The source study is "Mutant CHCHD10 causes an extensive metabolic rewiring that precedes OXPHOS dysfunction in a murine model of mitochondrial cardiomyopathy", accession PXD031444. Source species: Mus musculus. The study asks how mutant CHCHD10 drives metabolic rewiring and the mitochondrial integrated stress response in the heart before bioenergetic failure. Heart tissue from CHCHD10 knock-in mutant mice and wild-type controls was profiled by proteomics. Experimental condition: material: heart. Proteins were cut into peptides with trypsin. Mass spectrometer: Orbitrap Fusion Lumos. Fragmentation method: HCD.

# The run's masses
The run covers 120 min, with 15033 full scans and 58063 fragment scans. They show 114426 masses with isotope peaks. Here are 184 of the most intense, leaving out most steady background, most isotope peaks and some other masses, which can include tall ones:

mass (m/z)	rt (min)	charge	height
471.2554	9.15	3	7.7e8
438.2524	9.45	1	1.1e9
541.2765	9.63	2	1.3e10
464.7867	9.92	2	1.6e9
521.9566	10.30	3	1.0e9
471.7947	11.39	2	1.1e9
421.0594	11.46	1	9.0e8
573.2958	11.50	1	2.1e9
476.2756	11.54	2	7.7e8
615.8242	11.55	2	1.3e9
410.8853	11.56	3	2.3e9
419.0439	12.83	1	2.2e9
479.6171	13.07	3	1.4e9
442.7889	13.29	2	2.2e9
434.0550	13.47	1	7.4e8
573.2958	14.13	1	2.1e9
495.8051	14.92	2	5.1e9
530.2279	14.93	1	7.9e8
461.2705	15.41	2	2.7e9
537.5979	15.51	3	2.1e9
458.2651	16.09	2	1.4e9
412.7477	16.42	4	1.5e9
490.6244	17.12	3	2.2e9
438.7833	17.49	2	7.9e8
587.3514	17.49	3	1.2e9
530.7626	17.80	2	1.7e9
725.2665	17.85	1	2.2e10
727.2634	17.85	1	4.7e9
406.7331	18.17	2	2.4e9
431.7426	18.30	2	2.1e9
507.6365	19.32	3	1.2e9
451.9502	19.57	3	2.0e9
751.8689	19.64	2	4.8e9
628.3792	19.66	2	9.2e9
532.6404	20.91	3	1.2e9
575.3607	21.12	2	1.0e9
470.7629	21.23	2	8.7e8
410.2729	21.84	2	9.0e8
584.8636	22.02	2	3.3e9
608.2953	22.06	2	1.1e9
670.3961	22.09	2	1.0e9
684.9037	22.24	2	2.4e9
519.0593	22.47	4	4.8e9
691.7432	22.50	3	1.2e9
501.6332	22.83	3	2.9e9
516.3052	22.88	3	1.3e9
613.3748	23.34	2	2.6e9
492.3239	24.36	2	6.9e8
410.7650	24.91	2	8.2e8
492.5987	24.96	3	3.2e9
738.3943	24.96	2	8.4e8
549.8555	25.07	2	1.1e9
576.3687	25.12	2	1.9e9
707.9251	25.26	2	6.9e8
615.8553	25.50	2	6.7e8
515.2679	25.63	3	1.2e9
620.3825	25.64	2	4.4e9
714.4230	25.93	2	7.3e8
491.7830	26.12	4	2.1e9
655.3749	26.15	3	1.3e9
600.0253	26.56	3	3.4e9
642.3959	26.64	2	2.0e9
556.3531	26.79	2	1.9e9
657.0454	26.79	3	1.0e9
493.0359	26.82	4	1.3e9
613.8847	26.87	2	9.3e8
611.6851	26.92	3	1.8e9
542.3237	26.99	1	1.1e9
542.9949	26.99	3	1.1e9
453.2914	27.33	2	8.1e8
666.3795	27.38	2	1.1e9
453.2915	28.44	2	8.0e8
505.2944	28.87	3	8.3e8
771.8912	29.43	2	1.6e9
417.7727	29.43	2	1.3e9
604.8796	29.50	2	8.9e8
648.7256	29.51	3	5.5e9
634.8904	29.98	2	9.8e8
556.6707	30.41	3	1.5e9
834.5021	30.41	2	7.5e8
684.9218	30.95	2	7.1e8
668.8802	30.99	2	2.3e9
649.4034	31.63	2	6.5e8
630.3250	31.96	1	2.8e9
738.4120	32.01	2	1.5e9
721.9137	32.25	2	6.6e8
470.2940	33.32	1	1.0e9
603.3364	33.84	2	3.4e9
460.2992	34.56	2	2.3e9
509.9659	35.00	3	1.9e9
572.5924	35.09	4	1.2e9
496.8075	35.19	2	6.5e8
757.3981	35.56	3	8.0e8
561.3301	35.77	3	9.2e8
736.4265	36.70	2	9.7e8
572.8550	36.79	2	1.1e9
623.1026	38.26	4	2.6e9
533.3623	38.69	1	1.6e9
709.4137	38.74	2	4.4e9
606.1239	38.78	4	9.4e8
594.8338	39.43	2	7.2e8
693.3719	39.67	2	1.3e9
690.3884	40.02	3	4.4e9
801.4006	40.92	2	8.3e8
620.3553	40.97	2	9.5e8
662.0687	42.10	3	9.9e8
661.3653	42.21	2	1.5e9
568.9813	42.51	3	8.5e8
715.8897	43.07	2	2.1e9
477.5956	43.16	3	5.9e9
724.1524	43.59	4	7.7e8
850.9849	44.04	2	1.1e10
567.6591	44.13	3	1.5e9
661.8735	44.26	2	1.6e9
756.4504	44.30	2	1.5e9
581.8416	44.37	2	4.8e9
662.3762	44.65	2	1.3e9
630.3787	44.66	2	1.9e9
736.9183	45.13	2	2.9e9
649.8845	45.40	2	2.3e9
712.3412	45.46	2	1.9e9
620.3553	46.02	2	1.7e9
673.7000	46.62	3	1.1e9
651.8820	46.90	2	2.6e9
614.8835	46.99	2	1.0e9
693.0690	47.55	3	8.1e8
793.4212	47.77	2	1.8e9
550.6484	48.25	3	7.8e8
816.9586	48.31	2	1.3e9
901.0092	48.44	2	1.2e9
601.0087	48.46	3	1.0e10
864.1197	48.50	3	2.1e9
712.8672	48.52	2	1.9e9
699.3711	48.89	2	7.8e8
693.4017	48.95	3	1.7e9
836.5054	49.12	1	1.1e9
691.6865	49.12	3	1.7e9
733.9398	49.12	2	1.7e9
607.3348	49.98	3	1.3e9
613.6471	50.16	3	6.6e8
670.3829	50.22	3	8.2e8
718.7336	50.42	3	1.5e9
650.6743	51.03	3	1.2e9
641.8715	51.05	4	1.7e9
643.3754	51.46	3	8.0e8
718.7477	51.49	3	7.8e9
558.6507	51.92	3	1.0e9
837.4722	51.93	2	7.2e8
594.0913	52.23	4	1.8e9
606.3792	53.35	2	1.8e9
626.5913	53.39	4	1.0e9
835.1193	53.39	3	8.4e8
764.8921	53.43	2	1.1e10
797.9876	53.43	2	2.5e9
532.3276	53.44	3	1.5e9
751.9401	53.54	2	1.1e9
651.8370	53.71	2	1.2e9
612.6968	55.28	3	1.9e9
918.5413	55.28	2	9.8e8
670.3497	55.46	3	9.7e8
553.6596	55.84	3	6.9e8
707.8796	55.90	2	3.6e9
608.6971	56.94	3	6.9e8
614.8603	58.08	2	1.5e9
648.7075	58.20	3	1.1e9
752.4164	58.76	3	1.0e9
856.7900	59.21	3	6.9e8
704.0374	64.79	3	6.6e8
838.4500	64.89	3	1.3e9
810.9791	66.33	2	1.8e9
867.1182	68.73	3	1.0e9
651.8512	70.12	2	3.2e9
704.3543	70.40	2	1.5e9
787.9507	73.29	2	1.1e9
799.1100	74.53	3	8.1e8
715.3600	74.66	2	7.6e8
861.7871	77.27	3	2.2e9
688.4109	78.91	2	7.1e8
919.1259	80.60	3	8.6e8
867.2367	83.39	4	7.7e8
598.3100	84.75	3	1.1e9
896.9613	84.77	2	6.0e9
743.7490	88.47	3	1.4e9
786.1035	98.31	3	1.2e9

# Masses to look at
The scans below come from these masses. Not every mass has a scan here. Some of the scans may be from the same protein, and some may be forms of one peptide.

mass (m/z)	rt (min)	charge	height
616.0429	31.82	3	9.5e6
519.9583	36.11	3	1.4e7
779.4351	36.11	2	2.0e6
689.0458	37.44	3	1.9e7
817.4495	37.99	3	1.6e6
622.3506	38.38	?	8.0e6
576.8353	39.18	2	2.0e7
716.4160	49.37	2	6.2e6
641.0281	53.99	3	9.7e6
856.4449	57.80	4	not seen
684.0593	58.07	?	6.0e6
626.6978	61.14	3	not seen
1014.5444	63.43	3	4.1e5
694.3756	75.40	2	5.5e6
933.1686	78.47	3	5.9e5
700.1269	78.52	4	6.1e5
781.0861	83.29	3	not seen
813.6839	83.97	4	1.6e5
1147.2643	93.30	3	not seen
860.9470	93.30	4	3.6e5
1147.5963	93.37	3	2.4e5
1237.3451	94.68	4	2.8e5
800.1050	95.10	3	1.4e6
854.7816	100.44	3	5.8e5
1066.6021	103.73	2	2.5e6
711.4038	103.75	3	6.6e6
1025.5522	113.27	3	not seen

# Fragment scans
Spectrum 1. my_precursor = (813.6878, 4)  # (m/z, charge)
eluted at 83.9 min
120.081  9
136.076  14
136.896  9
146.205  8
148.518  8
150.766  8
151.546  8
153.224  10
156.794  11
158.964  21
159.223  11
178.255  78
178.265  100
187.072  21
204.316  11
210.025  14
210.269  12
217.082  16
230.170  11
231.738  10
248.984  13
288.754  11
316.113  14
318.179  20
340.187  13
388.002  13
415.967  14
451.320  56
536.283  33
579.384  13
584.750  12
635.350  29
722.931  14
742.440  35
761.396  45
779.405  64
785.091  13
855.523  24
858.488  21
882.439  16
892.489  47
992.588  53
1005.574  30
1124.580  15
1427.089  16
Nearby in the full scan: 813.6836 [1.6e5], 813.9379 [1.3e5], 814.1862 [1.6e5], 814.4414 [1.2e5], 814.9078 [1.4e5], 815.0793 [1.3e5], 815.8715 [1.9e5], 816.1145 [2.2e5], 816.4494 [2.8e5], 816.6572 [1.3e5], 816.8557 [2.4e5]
Best candidate: (+304.21)-C(+57.02)AVGSILSEGEESPSPELIHLYQK(+304.21)
P(correct): 0.99
Alternatives: -
Ions assigned: 136.076 = Imm-Y; 187.072 = int EG; 217.082 = int SE; 316.113 = int EGE; 340.187 = int PEL; 451.320 = y1; 536.283 = b2; 579.384 = y2; 635.350 = b3; 722.931 = y9++; 742.440 = y3; 761.396 = b5-H2O; 779.405 = b5; 855.523 = y4; 858.488 = y12++; 892.489 = b6; 992.588 = y5; 1005.574 = b7

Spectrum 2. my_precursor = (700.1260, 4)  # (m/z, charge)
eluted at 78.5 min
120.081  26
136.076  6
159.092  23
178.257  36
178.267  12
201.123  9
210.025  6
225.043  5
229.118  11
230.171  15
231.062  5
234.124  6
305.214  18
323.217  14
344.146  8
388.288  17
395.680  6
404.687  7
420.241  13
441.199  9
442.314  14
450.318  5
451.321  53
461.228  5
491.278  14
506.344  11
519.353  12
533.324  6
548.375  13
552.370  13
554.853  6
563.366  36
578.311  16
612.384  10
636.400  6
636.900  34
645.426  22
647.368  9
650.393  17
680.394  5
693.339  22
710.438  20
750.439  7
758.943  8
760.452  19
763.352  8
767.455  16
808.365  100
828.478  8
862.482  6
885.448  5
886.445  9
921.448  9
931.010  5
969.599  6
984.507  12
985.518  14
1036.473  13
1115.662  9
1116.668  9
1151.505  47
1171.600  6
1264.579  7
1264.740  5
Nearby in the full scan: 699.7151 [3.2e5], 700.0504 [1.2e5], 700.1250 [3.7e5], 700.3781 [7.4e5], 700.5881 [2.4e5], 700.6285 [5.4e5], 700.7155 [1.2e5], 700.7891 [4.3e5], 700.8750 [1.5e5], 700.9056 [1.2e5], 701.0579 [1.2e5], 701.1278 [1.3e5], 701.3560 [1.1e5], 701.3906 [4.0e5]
Best candidate: (+304.21)-DASDDLDDLNFFNQK(+304.21)K(+304.21)
P(correct): 0.99
Alternatives: -
Ions assigned: 120.081 = Imm-F; 201.123 = int DL-CO; 229.118 = int DL; 231.062 = int DD; 305.214 = intact tag; 344.146 = int DDL; 420.241 = b1; 442.314 = y2++; 451.321 = y1; 491.278 = b2; 506.344 = y3++; 554.853 = y4-NH3++; 563.366 = y4++; 578.311 = b3; 636.900 = y5++; 693.339 = b4; 710.438 = y6++; 758.943 = y7-NH3++; 767.455 = y7++; 808.365 = b5; 921.448 = b6; 1036.473 = b7; 1151.505 = b8; 1264.579 = b9

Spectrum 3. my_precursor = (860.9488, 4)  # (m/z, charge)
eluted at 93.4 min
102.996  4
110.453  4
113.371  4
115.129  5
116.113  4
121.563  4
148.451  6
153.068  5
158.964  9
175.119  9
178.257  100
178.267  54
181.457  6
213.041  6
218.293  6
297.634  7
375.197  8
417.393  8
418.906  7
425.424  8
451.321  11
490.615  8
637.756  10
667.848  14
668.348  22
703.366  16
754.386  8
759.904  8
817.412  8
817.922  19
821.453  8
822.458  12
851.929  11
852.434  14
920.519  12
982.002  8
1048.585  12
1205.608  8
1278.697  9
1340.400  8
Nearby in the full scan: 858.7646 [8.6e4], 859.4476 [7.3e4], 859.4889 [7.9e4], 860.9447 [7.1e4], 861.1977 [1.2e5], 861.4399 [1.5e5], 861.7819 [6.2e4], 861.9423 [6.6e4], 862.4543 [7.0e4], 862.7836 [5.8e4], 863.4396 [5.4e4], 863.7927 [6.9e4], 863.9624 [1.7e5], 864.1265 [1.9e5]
Best candidate: (+304.21)-RDPLASTSSDALDSLQNSGTAQVFSLVAER isolated at M+1
P(correct): 0.85
Alternatives: -
Ions assigned: 175.119 = y1; 375.197 = y3; 667.848 = b10++; 668.348 = b10++ 13C; 703.366 = b11++; 759.904 = b12++; 817.412 = b13++; 821.453 = y7; 822.458 = y7 13C; 851.929 = b14-H2O++; 852.434 = b14-NH3++; 920.519 = y8; 1048.585 = y9

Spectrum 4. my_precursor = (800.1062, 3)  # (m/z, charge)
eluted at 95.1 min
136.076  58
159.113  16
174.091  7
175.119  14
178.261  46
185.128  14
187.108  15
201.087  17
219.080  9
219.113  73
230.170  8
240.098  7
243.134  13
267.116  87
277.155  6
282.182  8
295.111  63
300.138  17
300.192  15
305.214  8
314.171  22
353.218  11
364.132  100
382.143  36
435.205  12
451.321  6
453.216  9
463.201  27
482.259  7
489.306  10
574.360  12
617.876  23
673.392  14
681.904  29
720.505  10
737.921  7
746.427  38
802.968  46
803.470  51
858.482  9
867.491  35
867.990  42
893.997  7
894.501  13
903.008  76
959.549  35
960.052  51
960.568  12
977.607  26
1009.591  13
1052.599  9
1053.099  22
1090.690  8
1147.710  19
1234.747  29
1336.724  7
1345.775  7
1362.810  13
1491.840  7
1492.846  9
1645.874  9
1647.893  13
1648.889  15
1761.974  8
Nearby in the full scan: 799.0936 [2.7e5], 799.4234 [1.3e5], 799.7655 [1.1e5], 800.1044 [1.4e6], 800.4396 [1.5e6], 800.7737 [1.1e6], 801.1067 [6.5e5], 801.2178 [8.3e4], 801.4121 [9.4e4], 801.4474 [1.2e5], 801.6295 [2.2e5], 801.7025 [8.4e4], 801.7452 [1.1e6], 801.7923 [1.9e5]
Best candidate: YMSVIAELEQSGLGAELK(+304.21)R
P(correct): 0.99
Alternatives: -
Ions assigned: 136.076 = Imm-Y; 159.113 = int SV-CO; 175.119 = y1; 185.128 = int IA; 187.108 = int SV; 201.087 = int AE; 219.080 = int MS; 243.134 = int EL; 267.116 = a2; 282.182 = int SVI-H2O; 295.111 = b2; 300.192 = int SVI; 305.214 = intact tag; 314.171 = int IAE; 364.132 = b3-H2O; 382.143 = b3; 463.201 = b4-H2O; 489.306 = y6++; 574.360 = y8++; 617.876 = y9++; 673.392 = y10-NH3++; 681.904 = y10++; 720.505 = y3; 746.427 = y11++; 802.968 = y12++; 803.470 = y12++ 13C; 858.482 = y13-H2O++; 867.491 = y13++; 867.990 = y13++ 13C; 893.997 = y14-H2O++; 894.501 = y14-NH3++; 903.008 = y14++; 959.549 = y15++; 960.052 = y15++ 13C; 977.607 = y6; 1052.599 = y17++; 1053.099 = y17++ 13C; 1090.690 = y7; 1147.710 = y8; 1234.747 = y9; 1345.775 = y10-NH3; 1362.810 = y10; 1491.840 = y11; 1492.846 = y11 13C

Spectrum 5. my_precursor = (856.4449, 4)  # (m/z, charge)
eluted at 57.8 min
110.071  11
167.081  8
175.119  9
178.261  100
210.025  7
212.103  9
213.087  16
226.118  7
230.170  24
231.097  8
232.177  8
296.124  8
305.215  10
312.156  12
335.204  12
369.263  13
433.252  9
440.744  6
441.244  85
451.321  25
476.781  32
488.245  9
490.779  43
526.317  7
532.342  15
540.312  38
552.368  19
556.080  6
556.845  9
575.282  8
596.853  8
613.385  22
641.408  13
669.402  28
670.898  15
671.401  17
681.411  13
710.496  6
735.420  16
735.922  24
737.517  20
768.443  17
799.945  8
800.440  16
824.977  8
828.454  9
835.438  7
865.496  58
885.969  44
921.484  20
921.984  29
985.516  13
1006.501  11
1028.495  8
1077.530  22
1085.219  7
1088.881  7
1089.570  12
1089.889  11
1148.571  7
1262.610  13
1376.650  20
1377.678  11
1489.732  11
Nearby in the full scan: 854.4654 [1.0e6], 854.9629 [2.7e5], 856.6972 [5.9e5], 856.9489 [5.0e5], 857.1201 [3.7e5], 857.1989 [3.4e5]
Best candidate: (+304.21)-K(+304.21)PFMLDEEGDAQTEETQPSETK(+304.21)
P(correct): 0.99
Alternatives: -
Ions assigned: 305.215 = intact tag; 369.263 = b1++; 433.252 = y5++; 451.321 = y1; 552.368 = y2; 556.845 = b4++; 613.385 = b5++; 670.898 = b6++; 671.401 = b6++ 13C; 681.411 = y3; 735.420 = b7++; 735.922 = b7++ 13C; 737.517 = b1; 768.443 = y4; 799.945 = b8++; 828.454 = b9++; 865.496 = y5; 885.969 = b10++; 921.484 = b11++; 921.984 = b11++ 13C; 985.516 = b12++

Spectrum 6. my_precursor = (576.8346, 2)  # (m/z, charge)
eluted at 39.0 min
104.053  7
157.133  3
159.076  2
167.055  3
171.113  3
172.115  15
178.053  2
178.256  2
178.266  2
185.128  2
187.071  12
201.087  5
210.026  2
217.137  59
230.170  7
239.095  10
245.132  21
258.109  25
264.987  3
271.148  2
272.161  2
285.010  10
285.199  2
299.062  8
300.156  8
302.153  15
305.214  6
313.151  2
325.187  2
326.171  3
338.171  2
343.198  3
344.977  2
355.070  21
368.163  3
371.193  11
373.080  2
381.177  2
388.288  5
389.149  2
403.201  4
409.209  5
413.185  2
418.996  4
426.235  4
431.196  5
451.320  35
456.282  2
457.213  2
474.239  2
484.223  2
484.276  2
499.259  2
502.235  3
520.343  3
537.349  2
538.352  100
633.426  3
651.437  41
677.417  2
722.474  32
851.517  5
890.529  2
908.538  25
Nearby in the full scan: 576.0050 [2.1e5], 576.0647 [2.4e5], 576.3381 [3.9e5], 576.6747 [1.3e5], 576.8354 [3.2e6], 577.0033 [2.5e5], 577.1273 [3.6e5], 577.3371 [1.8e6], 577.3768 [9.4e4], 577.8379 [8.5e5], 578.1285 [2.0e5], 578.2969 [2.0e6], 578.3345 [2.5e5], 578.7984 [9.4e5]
Best candidate: MLGEALSK(+304.21)
P(correct): 0.99
Alternatives: -
Ions assigned: 104.053 = Imm-M; 157.133 = int AL-CO; 159.076 = int GE-CO; 171.113 = int LG; 185.128 = int AL; 187.071 = int GE; 201.087 = int EA; 217.137 = a2; 245.132 = b2; 258.109 = int GEA; 272.161 = int ALS; 300.156 = int LGE; 302.153 = b3; 305.214 = intact tag; 371.193 = int LGEA; 403.201 = a4; 413.185 = b4-H2O; 431.196 = b4; 451.320 = y1; 474.239 = a5; 484.223 = b5-H2O; 502.235 = b5; 520.343 = y2-H2O; 538.352 = y2; 633.426 = y3-H2O; 651.437 = y3; 722.474 = y4; 851.517 = y5; 890.529 = y6-H2O; 908.538 = y6

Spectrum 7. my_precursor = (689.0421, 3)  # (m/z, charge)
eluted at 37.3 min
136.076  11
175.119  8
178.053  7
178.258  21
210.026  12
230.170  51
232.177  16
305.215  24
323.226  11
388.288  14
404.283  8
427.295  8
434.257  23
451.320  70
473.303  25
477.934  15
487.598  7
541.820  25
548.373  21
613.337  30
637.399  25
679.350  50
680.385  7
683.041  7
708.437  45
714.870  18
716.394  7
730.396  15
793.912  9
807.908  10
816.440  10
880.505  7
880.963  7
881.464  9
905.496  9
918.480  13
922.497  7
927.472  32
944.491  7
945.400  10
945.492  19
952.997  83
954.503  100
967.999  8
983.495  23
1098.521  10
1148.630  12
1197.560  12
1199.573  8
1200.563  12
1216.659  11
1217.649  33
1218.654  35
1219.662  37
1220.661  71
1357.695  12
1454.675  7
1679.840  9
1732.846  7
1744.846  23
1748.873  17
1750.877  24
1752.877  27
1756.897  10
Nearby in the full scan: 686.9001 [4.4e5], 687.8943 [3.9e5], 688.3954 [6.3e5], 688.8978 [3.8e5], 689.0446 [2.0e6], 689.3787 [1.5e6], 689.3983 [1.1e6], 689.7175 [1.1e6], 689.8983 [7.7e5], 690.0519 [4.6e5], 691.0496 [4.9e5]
Best candidate: (+304.21)-ETK(+304.21)DC(+57.02)DAWK(+304.21)
P(correct): 0.90
Alternatives: -
Ions assigned: 305.215 = intact tag; 434.257 = b1; 451.320 = y1; 541.820 = b4++; 637.399 = y2; 679.350 = b6++; 683.041 = precursor-H2O+++; 708.437 = y3; 714.870 = b7++; 807.908 = b8++; 816.440 = y8++; 983.495 = y5; 1098.521 = y6; 1357.695 = b6

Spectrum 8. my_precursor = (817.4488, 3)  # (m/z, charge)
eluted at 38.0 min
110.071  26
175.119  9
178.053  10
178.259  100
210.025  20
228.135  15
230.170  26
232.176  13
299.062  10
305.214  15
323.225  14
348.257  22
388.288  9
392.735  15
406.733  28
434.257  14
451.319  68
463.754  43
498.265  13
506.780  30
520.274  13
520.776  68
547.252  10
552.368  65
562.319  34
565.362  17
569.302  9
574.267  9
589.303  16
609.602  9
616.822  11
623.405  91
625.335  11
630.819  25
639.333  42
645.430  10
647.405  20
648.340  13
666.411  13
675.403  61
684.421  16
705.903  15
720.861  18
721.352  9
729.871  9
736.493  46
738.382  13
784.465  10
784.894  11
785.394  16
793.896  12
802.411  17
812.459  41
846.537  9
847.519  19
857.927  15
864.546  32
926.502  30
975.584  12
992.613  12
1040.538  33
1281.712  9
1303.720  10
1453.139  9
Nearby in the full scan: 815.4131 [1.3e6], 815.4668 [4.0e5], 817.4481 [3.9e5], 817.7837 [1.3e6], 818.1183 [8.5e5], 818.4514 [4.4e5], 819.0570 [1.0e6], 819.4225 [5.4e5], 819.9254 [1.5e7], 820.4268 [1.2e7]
Best candidate: (+304.21)-EQIHNNPGTYQQLATK(+304.21)
P(correct): 0.99
Alternatives: -
Ions assigned: 110.071 = Imm-H; 305.214 = intact tag; 406.733 = b4++; 434.257 = b1; 451.319 = y1; 463.754 = b5++; 520.776 = b6++; 547.252 = int PGTYQ; 552.368 = y2; 562.319 = b2; 569.302 = b7++; 589.303 = b8-NH3++; 623.405 = y3; 639.333 = b9-H2O++; 647.405 = a3; 648.340 = b9++; 675.403 = b3; 705.903 = y10++; 720.861 = b10-H2O++; 721.352 = b10-NH3++; 729.871 = b10++; 736.493 = y4; 784.465 = a4; 784.894 = b11-H2O++; 785.394 = b11-NH3++; 793.896 = b11++; 812.459 = b4; 846.537 = y5-H2O; 847.519 = y5-NH3; 857.927 = b12++; 864.546 = y5; 926.502 = b5; 975.584 = y6-NH3; 992.613 = y6; 1040.538 = b6

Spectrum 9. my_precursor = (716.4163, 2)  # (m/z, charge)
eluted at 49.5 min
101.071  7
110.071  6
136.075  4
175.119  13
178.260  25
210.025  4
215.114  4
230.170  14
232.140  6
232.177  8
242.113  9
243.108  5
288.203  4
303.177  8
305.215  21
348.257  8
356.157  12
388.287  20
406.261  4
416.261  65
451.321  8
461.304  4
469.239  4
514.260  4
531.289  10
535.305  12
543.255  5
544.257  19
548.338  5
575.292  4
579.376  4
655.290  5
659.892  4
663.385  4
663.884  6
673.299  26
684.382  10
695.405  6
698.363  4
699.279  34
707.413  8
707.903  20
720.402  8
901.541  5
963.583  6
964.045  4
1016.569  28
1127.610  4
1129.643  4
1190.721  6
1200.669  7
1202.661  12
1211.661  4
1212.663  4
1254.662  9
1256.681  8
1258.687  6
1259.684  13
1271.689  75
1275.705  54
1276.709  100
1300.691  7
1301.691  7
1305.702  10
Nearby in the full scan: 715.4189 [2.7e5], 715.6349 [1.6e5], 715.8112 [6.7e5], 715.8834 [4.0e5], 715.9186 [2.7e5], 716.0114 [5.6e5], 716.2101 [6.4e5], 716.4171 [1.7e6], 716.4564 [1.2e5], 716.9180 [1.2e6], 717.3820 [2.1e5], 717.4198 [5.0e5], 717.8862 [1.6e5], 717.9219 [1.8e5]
Best candidate: (+42.01)-AQNLK(+304.21)DLAGR
P(correct): 0.99
Alternatives: -
Ions assigned: 101.071 = Imm-Q; 175.119 = y1; 215.114 = y2-NH3; 232.140 = y2; 242.113 = b2; 303.177 = y3; 305.215 = intact tag; 356.157 = b3; 416.261 = y4; 469.239 = b4; 514.260 = y5-NH3; 531.289 = y5; 659.892 = y9++; 707.413 = precursor-H2O++; 707.903 = precursor-NH3++; 901.541 = b5; 963.583 = y6; 1016.569 = b6; 1129.643 = b7; 1190.721 = y8

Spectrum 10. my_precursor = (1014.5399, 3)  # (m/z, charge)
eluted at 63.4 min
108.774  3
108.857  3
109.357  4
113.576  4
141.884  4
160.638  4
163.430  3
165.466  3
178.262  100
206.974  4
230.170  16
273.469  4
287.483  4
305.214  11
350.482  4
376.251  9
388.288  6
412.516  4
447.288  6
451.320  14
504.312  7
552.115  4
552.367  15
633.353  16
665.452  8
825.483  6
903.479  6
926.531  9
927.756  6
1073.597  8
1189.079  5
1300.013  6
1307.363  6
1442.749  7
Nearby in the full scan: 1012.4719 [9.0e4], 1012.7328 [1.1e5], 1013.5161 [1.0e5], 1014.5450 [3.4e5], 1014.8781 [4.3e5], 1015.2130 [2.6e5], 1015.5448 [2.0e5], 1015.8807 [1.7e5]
Best candidate: (+304.21)-AAGEPIK(+304.21)EGDNDYFTC(+57.02)ITK(+304.21)
P(correct): 0.99
Alternatives: -
Ions assigned: 305.214 = intact tag; 376.251 = b1; 447.288 = b2; 451.320 = y1; 504.312 = b3; 552.367 = y2; 633.353 = b4; 665.452 = y3; 825.483 = y4; 903.479 = b12++; 926.531 = y5; 1073.597 = y6; 1189.079 = b16++

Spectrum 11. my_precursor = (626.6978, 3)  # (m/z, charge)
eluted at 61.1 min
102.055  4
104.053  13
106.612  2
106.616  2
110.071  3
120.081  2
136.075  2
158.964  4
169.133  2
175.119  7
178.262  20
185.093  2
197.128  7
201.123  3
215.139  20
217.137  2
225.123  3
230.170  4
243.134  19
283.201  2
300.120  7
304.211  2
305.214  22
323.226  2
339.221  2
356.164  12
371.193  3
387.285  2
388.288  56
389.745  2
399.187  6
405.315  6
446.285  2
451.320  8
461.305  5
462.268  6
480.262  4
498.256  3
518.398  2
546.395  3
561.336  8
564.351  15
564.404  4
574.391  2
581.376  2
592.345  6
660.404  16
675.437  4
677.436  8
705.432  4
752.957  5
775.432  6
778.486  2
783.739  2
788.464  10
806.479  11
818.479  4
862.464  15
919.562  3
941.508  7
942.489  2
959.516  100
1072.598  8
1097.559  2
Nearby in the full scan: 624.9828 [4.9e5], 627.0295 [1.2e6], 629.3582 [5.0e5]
Best candidate: ELMK(+304.21)LPSDVVTSVR
P(correct): 0.99
Alternatives: -
Ions assigned: 102.055 = a1; 104.053 = Imm-M; 175.119 = y1; 185.093 = int PS; 201.123 = int VT; 215.139 = a2; 225.123 = b2-H2O; 243.134 = b2; 300.120 = int PSD; 305.214 = intact tag; 356.164 = b3-H2O; 399.187 = int PSDV; 462.268 = y4; 480.262 = y9++; 498.256 = int PSDVV; 518.398 = int K(+304.21)L-CO; 546.395 = int K(+304.21)L; 561.336 = y5; 564.351 = int MK(+304.21); 660.404 = y6; 677.436 = int LMK(+304.21); 752.957 = y11++; 775.432 = y7; 778.486 = a4; 788.464 = b4-H2O; 806.479 = b4; 818.479 = y12++; 862.464 = y8; 919.562 = b5; 941.508 = y9-H2O; 942.489 = y9-NH3; 959.516 = y9; 1072.598 = y10

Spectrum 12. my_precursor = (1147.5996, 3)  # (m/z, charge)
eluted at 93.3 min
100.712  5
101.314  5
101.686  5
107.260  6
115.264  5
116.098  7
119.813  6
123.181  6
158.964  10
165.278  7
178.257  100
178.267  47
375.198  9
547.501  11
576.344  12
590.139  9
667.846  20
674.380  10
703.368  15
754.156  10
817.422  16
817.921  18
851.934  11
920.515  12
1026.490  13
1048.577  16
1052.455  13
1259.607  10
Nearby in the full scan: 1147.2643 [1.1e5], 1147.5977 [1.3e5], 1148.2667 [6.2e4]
Best candidate: (+304.21)-RDPLASTSSDALDSLQNSGTAQVFSLVAER isolated at M+1
P(correct): 0.90
Alternatives: -
Ions assigned: 375.198 = y3; 576.344 = b2; 667.846 = b10++; 674.380 = y6; 703.368 = b11++; 817.422 = b13++; 817.921 = b13++ 13C; 851.934 = b14-H2O++; 920.515 = y8; 1048.577 = y9

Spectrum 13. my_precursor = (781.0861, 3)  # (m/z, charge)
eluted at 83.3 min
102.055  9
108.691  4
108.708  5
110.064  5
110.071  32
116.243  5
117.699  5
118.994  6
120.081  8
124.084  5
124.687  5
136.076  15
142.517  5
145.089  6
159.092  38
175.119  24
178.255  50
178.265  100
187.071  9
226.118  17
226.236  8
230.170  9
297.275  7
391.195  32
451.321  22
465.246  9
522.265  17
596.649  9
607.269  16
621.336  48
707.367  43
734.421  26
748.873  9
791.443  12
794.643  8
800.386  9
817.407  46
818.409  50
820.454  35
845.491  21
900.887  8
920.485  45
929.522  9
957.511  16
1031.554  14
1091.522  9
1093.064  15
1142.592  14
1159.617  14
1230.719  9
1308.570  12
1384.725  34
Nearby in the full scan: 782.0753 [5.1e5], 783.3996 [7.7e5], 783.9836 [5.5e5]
Best candidate: (+304.21)-C(+57.02)LEIHPQQADAMELLLR
P(correct): 0.99
Alternatives: -
Ions assigned: 102.055 = Imm-E; 110.071 = Imm-H; 175.119 = y1; 465.246 = b1; 707.367 = b3; 748.873 = b10++; 820.454 = b4; 845.491 = y7; 929.522 = a5; 957.511 = b5; 1031.554 = y9; 1142.592 = y10-NH3; 1159.617 = y10; 1384.725 = y12

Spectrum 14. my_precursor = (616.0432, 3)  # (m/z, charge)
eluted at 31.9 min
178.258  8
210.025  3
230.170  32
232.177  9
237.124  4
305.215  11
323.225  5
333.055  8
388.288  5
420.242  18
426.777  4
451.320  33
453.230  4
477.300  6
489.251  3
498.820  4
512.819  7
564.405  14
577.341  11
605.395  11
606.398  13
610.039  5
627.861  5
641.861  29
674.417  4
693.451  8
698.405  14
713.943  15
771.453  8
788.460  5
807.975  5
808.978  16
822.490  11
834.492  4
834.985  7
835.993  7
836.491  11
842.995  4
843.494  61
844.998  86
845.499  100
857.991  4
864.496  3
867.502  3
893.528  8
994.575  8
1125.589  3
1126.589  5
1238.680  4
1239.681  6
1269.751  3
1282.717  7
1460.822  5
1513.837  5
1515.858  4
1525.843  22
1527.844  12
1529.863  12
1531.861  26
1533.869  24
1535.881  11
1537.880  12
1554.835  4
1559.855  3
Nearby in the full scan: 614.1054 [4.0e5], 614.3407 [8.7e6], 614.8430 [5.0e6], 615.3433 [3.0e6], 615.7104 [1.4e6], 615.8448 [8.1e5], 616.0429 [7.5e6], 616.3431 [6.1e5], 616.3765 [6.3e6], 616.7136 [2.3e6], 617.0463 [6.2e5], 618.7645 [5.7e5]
Best candidate: (+304.21)-DK(+304.21)TAEEIK(+304.21)
P(correct): 0.99
Alternatives: -
Ions assigned: 305.215 = intact tag; 420.242 = b1; 426.777 = b2++; 451.320 = y1; 477.300 = b3++; 512.819 = b4++; 564.405 = y2; 577.341 = b5++; 605.395 = int K(+304.21)TA; 610.039 = precursor-H2O+++; 641.861 = b6++; 693.451 = y3; 698.405 = b7++; 713.943 = y7++; 822.490 = y4; 893.528 = y5; 994.575 = y6; 1282.717 = b6

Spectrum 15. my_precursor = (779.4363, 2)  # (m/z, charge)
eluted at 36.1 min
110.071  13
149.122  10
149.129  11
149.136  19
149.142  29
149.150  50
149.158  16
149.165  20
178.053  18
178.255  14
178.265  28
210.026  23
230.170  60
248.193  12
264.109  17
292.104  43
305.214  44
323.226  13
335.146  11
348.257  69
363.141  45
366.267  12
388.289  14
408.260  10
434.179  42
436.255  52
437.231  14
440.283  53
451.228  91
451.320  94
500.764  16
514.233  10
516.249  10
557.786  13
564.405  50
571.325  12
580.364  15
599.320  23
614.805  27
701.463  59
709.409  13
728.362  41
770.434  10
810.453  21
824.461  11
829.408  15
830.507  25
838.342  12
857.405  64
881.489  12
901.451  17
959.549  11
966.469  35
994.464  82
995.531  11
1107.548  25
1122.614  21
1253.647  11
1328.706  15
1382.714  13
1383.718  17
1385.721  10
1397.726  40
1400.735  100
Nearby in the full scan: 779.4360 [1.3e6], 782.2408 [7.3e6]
Best candidate: (+304.21)-MYEEHLK(+304.21)
P(correct): 0.99
Alternatives: -
Ions assigned: 110.071 = Imm-H; 305.214 = intact tag; 408.260 = a1; 436.255 = b1; 451.320 = y1; 564.405 = y2; 571.325 = a2; 599.320 = b2; 701.463 = y3; 728.362 = b3; 770.434 = precursor-H2O++; 829.408 = a4; 830.507 = y4; 857.405 = b4; 959.549 = y5; 966.469 = a5; 994.464 = b5; 1107.548 = b6; 1122.614 = y6

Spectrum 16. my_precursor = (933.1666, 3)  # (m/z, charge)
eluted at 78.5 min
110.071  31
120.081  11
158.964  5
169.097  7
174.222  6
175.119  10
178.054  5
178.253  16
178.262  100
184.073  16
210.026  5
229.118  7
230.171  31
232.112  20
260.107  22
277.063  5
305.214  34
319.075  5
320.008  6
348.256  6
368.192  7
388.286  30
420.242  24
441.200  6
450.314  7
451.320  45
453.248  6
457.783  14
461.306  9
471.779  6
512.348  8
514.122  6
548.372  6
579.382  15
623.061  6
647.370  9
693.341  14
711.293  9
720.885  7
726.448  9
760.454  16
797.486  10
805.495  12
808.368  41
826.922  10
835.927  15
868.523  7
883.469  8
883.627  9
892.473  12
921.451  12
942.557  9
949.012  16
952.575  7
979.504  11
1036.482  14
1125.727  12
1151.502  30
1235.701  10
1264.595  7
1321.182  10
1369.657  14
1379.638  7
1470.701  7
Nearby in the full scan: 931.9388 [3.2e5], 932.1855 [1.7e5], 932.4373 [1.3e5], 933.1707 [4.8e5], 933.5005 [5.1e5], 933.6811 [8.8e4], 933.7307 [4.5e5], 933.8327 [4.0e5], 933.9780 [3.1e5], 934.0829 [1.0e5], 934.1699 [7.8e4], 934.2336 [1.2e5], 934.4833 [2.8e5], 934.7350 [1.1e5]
The same neutral mass as scan 2, at another charge and at about the same time. Recurring here: scan 2's b1, b4, b5, b6, b7, b8, b9 and y1.
Best candidate: (+304.21)-DASDDLDDLNFFNQK(+304.21)K(+304.21)
P(correct): 0.99
Alternatives: -
Ions assigned: 120.081 = Imm-F; 305.214 = intact tag; 420.242 = b1; 451.320 = y1; 693.341 = b4; 808.368 = b5; 883.627 = y2; 921.451 = b6; 1036.482 = b7; 1125.727 = y4; 1151.502 = b8; 1264.595 = b9

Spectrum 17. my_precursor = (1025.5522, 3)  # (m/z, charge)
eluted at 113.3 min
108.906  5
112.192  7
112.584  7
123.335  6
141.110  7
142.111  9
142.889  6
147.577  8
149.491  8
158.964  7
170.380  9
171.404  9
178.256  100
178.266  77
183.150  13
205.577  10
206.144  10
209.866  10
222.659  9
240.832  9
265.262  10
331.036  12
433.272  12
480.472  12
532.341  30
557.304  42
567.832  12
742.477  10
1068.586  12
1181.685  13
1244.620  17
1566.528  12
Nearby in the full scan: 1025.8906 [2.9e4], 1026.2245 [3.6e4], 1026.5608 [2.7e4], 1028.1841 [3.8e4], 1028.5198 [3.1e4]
Best candidate: (+304.21)-QVPLGPDGLPLLDGGPPLGSFADGPLDR
P(correct): 0.90
Alternatives: -
Ions assigned: 433.272 = b1; 532.341 = b2; 557.304 = y5; 742.477 = b4; 1068.586 = b8; 1181.685 = b9; 1244.620 = y12

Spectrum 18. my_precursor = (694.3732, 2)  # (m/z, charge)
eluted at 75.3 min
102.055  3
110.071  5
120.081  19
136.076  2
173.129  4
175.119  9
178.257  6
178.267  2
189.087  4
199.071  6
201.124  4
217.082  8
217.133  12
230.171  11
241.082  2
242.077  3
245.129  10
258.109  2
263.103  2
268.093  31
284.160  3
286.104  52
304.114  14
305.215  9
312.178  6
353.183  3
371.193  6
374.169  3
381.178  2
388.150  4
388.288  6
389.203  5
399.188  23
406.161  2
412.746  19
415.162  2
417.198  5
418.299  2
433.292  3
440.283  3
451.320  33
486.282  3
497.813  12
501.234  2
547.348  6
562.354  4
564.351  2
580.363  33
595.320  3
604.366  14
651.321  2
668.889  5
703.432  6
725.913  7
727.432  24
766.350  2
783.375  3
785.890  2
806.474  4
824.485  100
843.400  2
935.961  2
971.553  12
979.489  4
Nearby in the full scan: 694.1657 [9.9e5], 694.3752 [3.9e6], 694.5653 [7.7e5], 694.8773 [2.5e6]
Best candidate: DTSLFPFEK(+304.21)
P(correct): 0.99
Alternatives: -
Ions assigned: 102.055 = Imm-E; 120.081 = Imm-F; 173.129 = int SL-CO; 189.087 = a2; 199.071 = b2-H2O; 201.124 = int SL; 217.082 = b2; 217.133 = int FP-CO; 245.129 = int FP; 286.104 = b3-H2O; 304.114 = b3; 305.215 = intact tag; 374.169 = int PFE; 389.203 = a4; 399.188 = b4-H2O; 412.746 = y4++; 417.198 = b4; 451.320 = y1; 486.282 = y5++; 562.354 = y2-H2O; 580.363 = y2; 727.432 = y3; 806.474 = y4-H2O; 824.485 = y4; 971.553 = y5

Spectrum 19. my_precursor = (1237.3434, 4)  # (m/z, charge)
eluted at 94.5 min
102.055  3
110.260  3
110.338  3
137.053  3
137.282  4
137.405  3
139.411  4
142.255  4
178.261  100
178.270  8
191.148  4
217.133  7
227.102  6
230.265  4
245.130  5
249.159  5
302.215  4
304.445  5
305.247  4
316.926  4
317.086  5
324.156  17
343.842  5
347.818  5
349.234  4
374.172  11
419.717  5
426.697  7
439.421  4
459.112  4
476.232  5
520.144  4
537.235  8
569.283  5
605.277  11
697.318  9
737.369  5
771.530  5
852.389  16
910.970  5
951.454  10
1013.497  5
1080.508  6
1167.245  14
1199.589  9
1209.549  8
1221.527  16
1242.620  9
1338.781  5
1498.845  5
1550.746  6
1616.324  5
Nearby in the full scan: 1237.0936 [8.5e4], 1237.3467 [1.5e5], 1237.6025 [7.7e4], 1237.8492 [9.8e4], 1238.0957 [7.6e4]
Best candidate: (+304.21)-DTSEDVEELVEPVAAHGPK(+304.21)IEEEEQEPEPPEPFEYIDD isolated at M+1
P(correct): 0.60
Alternatives: -
Ions assigned: 102.055 = Imm-E; 737.369 = b4; 852.389 = b5; 951.454 = b6; 1013.497 = b16++; 1080.508 = b7; 1209.549 = b8; 1221.527 = y10; 1550.746 = b11

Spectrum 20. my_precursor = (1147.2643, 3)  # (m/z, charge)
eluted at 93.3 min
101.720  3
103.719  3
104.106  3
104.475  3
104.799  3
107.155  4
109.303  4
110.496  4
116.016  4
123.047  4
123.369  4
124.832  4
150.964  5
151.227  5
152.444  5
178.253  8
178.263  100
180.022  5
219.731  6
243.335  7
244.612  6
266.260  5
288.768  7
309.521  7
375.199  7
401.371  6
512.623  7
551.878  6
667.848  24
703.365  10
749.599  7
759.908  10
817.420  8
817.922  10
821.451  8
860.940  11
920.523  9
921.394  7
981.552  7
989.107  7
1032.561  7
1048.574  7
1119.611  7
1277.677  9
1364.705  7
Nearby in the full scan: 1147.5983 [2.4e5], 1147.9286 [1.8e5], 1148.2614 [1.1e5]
Best candidate: (+304.21)-RDPLASTSSDALDSLQNSGTAQVFSLVAER
P(correct): 0.90
Alternatives: -
Ions assigned: 375.199 = y3; 667.848 = b10++; 703.365 = b11++; 759.908 = b12++; 817.420 = b13++; 817.922 = b13++ 13C; 821.451 = y7; 860.940 = b14++; 920.523 = y8; 1048.574 = y9; 1119.611 = y10; 1277.677 = y12; 1364.705 = y13

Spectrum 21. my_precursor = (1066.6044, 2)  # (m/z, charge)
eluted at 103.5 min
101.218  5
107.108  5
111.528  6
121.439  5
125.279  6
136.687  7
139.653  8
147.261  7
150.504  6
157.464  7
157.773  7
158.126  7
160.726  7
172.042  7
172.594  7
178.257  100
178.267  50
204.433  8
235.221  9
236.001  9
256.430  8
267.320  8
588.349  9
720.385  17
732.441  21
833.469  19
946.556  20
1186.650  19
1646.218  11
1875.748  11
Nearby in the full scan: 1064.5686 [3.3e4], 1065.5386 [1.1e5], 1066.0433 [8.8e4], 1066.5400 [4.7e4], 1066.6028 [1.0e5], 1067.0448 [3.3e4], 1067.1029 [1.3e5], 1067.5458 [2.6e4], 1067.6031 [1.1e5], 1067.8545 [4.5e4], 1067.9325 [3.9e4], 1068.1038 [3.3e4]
Best candidate: (+304.21)-ASQELIPIEDFITPVR
P(correct): 0.90
Alternatives: -
Ions assigned: 720.385 = b4; 732.441 = y6; 833.469 = b5; 946.556 = b6; 1186.650 = y10

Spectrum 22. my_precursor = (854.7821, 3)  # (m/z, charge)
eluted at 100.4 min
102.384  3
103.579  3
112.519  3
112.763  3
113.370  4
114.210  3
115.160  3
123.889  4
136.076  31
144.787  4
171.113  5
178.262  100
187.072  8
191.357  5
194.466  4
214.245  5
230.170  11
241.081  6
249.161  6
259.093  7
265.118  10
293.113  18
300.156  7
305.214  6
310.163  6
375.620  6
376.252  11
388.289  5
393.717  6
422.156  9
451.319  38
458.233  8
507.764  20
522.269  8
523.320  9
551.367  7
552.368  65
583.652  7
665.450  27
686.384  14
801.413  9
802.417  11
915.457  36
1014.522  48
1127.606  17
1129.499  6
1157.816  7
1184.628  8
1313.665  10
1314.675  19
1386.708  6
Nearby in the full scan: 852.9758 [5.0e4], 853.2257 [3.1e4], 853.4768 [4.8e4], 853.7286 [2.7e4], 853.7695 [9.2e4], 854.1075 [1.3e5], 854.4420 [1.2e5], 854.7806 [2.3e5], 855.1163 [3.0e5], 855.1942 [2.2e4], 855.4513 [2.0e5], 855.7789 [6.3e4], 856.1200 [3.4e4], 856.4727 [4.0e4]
Best candidate: (+304.21)-AFYN(+0.98)NVLGEYEEYITK(+304.21)
P(correct): 0.95
Alternatives: -
Ions assigned: 136.076 = Imm-Y; 171.113 = int LG; 187.072 = int GE; 241.081 = int EE-H2O; 259.093 = int EE; 265.118 = int EY-CO; 293.113 = int EY; 300.156 = int LGE; 305.214 = intact tag; 376.252 = b1; 422.156 = int EYE; 451.319 = y1; 523.320 = b2; 552.368 = y2; 665.450 = y3; 686.384 = b3; 801.413 = b4; 915.457 = b5; 1014.522 = b6; 1127.606 = b7; 1184.628 = b8; 1313.665 = b9

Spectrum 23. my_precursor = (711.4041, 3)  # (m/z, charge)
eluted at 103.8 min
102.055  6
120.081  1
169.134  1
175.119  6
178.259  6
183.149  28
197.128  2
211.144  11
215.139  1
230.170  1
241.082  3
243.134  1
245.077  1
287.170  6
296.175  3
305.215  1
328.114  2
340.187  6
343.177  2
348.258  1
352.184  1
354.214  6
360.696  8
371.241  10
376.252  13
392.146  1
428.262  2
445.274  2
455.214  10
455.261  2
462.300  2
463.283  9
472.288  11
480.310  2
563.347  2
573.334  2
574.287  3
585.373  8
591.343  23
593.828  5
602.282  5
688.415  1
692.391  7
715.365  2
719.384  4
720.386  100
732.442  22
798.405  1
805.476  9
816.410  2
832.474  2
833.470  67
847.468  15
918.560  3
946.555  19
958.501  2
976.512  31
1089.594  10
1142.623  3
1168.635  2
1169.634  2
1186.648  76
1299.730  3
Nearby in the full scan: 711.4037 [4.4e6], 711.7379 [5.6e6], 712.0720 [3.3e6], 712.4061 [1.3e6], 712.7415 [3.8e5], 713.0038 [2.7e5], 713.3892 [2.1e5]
The same neutral mass as scan 21, in a different charge state and at about the same time. Recurring here: scan 21's b4, b5, b6, y6 and y10.
Best candidate: (+304.21)-ASQELIPIEDFITPVR
P(correct): 0.99
Alternatives: -
Ions assigned: 102.055 = Imm-E; 120.081 = Imm-F; 169.134 = int PV-CO; 175.119 = y1; 183.149 = int IP-CO; 197.128 = int PV; 211.144 = int IP; 215.139 = int IT; 243.134 = int EL; 245.077 = int ED; 305.215 = intact tag; 340.187 = int PIE; 348.258 = a1; 354.214 = y3-NH3; 371.241 = y3; 376.252 = b1; 392.146 = int EDF; 445.274 = b2-H2O; 455.214 = int PIED; 455.261 = y4-NH3; 463.283 = b2; 472.288 = y4; 563.347 = a3; 573.334 = b3-H2O; 585.373 = y5; 591.343 = b3; 593.828 = y10++; 602.282 = int PIEDF; 692.391 = a4; 715.365 = int PIEDFI; 720.386 = b4; 732.442 = y6; 805.476 = a5; 833.470 = b5; 847.468 = y7; 918.560 = a6; 946.555 = b6; 958.501 = y8-H2O; 976.512 = y8; 1089.594 = y9; 1168.635 = y10-H2O; 1169.634 = y10-H2O 13C; 1186.648 = y10; 1299.730 = y11

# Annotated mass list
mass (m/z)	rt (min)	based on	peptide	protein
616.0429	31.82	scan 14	(+304.21)-DK(+304.21)TAEEIK(+304.21)	Atpaf1
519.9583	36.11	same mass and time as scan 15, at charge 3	(+304.21)-MYEEHLK(+304.21)	Erh
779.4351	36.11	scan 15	(+304.21)-MYEEHLK(+304.21)	Erh
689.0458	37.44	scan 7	(+304.21)-ETK(+304.21)DC(+57.02)DAWK(+304.21)	Oat
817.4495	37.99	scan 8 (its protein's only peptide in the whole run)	(+304.21)-EQIHNNPGTYQQLATK(+304.21)	Lmod3 (rests on one peptide)
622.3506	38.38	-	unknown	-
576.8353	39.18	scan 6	MLGEALSK(+304.21)	Phb2
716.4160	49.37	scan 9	(+42.01)-AQNLK(+304.21)DLAGR	Phb2
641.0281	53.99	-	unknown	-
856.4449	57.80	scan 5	(+304.21)-K(+304.21)PFMLDEEGDAQTEETQPSETK(+304.21)	Eif2s2
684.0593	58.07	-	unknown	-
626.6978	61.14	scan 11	ELMK(+304.21)LPSDVVTSVR	Oat
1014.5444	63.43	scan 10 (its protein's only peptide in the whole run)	(+304.21)-AAGEPIK(+304.21)EGDNDYFTC(+57.02)ITK(+304.21)	Dnajc2 (rests on one peptide)
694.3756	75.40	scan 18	DTSLFPFEK(+304.21)	Mrpl40
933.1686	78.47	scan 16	(+304.21)-DASDDLDDLNFFNQK(+304.21)K(+304.21)	Eif2s2
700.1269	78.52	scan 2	(+304.21)-DASDDLDDLNFFNQK(+304.21)K(+304.21)	Eif2s2
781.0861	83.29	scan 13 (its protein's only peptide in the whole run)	(+304.21)-C(+57.02)LEIHPQQADAMELLLR	Riox1 (rests on one peptide)
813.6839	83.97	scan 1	(+304.21)-C(+57.02)AVGSILSEGEESPSPELIHLYQK(+304.21)	Tex264
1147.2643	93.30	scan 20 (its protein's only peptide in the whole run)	(+304.21)-RDPLASTSSDALDSLQNSGTAQVFSLVAER	Ubr3 (rests on one peptide)
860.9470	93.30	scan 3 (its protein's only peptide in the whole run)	(+304.21)-RDPLASTSSDALDSLQNSGTAQVFSLVAER isolated at M+1	Ubr3 (rests on one peptide)
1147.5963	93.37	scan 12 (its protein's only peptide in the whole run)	(+304.21)-RDPLASTSSDALDSLQNSGTAQVFSLVAER isolated at M+1	Ubr3 (rests on one peptide)
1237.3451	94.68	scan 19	(+304.21)-DTSEDVEELVEPVAAHGPK(+304.21)IEEEEQEPEPPEPFEYIDD isolated at M+1 (uncertain)	Psmd1, if the peptide is right
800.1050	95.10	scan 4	YMSVIAELEQSGLGAELK(+304.21)R	Atpaf1
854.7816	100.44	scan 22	(+304.21)-AFYN(+0.98)NVLGEYEEYITK(+304.21)	Oat
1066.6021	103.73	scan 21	(+304.21)-ASQELIPIEDFITPVR	Mrpl40
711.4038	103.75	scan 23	(+304.21)-ASQELIPIEDFITPVR	Mrpl40
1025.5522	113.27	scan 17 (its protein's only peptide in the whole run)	(+304.21)-QVPLGPDGLPLLDGGPPLGSFADGPLDR	Arvcf (rests on one peptide)

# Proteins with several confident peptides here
- Scans 2, 5 and 16: 2 peptides of Eukaryotic translation initiation factor 2 subunit 2 (Eif2s2, Q99L45). These scans cover residues 21-42 and 65-80 of its 331 residues.
- Scans 4 and 14: 2 peptides of ATP synthase mitochondrial F1 complex assembly factor 1 (Atpaf1, Q811I0). These scans cover residues 151-158 and 299-317 of its 324 residues.
- Scans 6 and 9: 2 peptides of Prohibitin-2 (Phb2, O35129). These scans cover residues 2-11 and 237-244 of its 299 residues.
- Scans 7, 11 and 22: 3 peptides of Ornithine aminotransferase, mitochondrial (Oat, P29758). These scans cover residues 114-129, 359-372 and 384-392 of its 439 residues.
- Scans 18, 21 and 23: 2 peptides of Large ribosomal subunit protein mL40 (Mrpl40, Q9Z2Q5). These scans cover residues 78-93 and 165-173 of its 206 residues.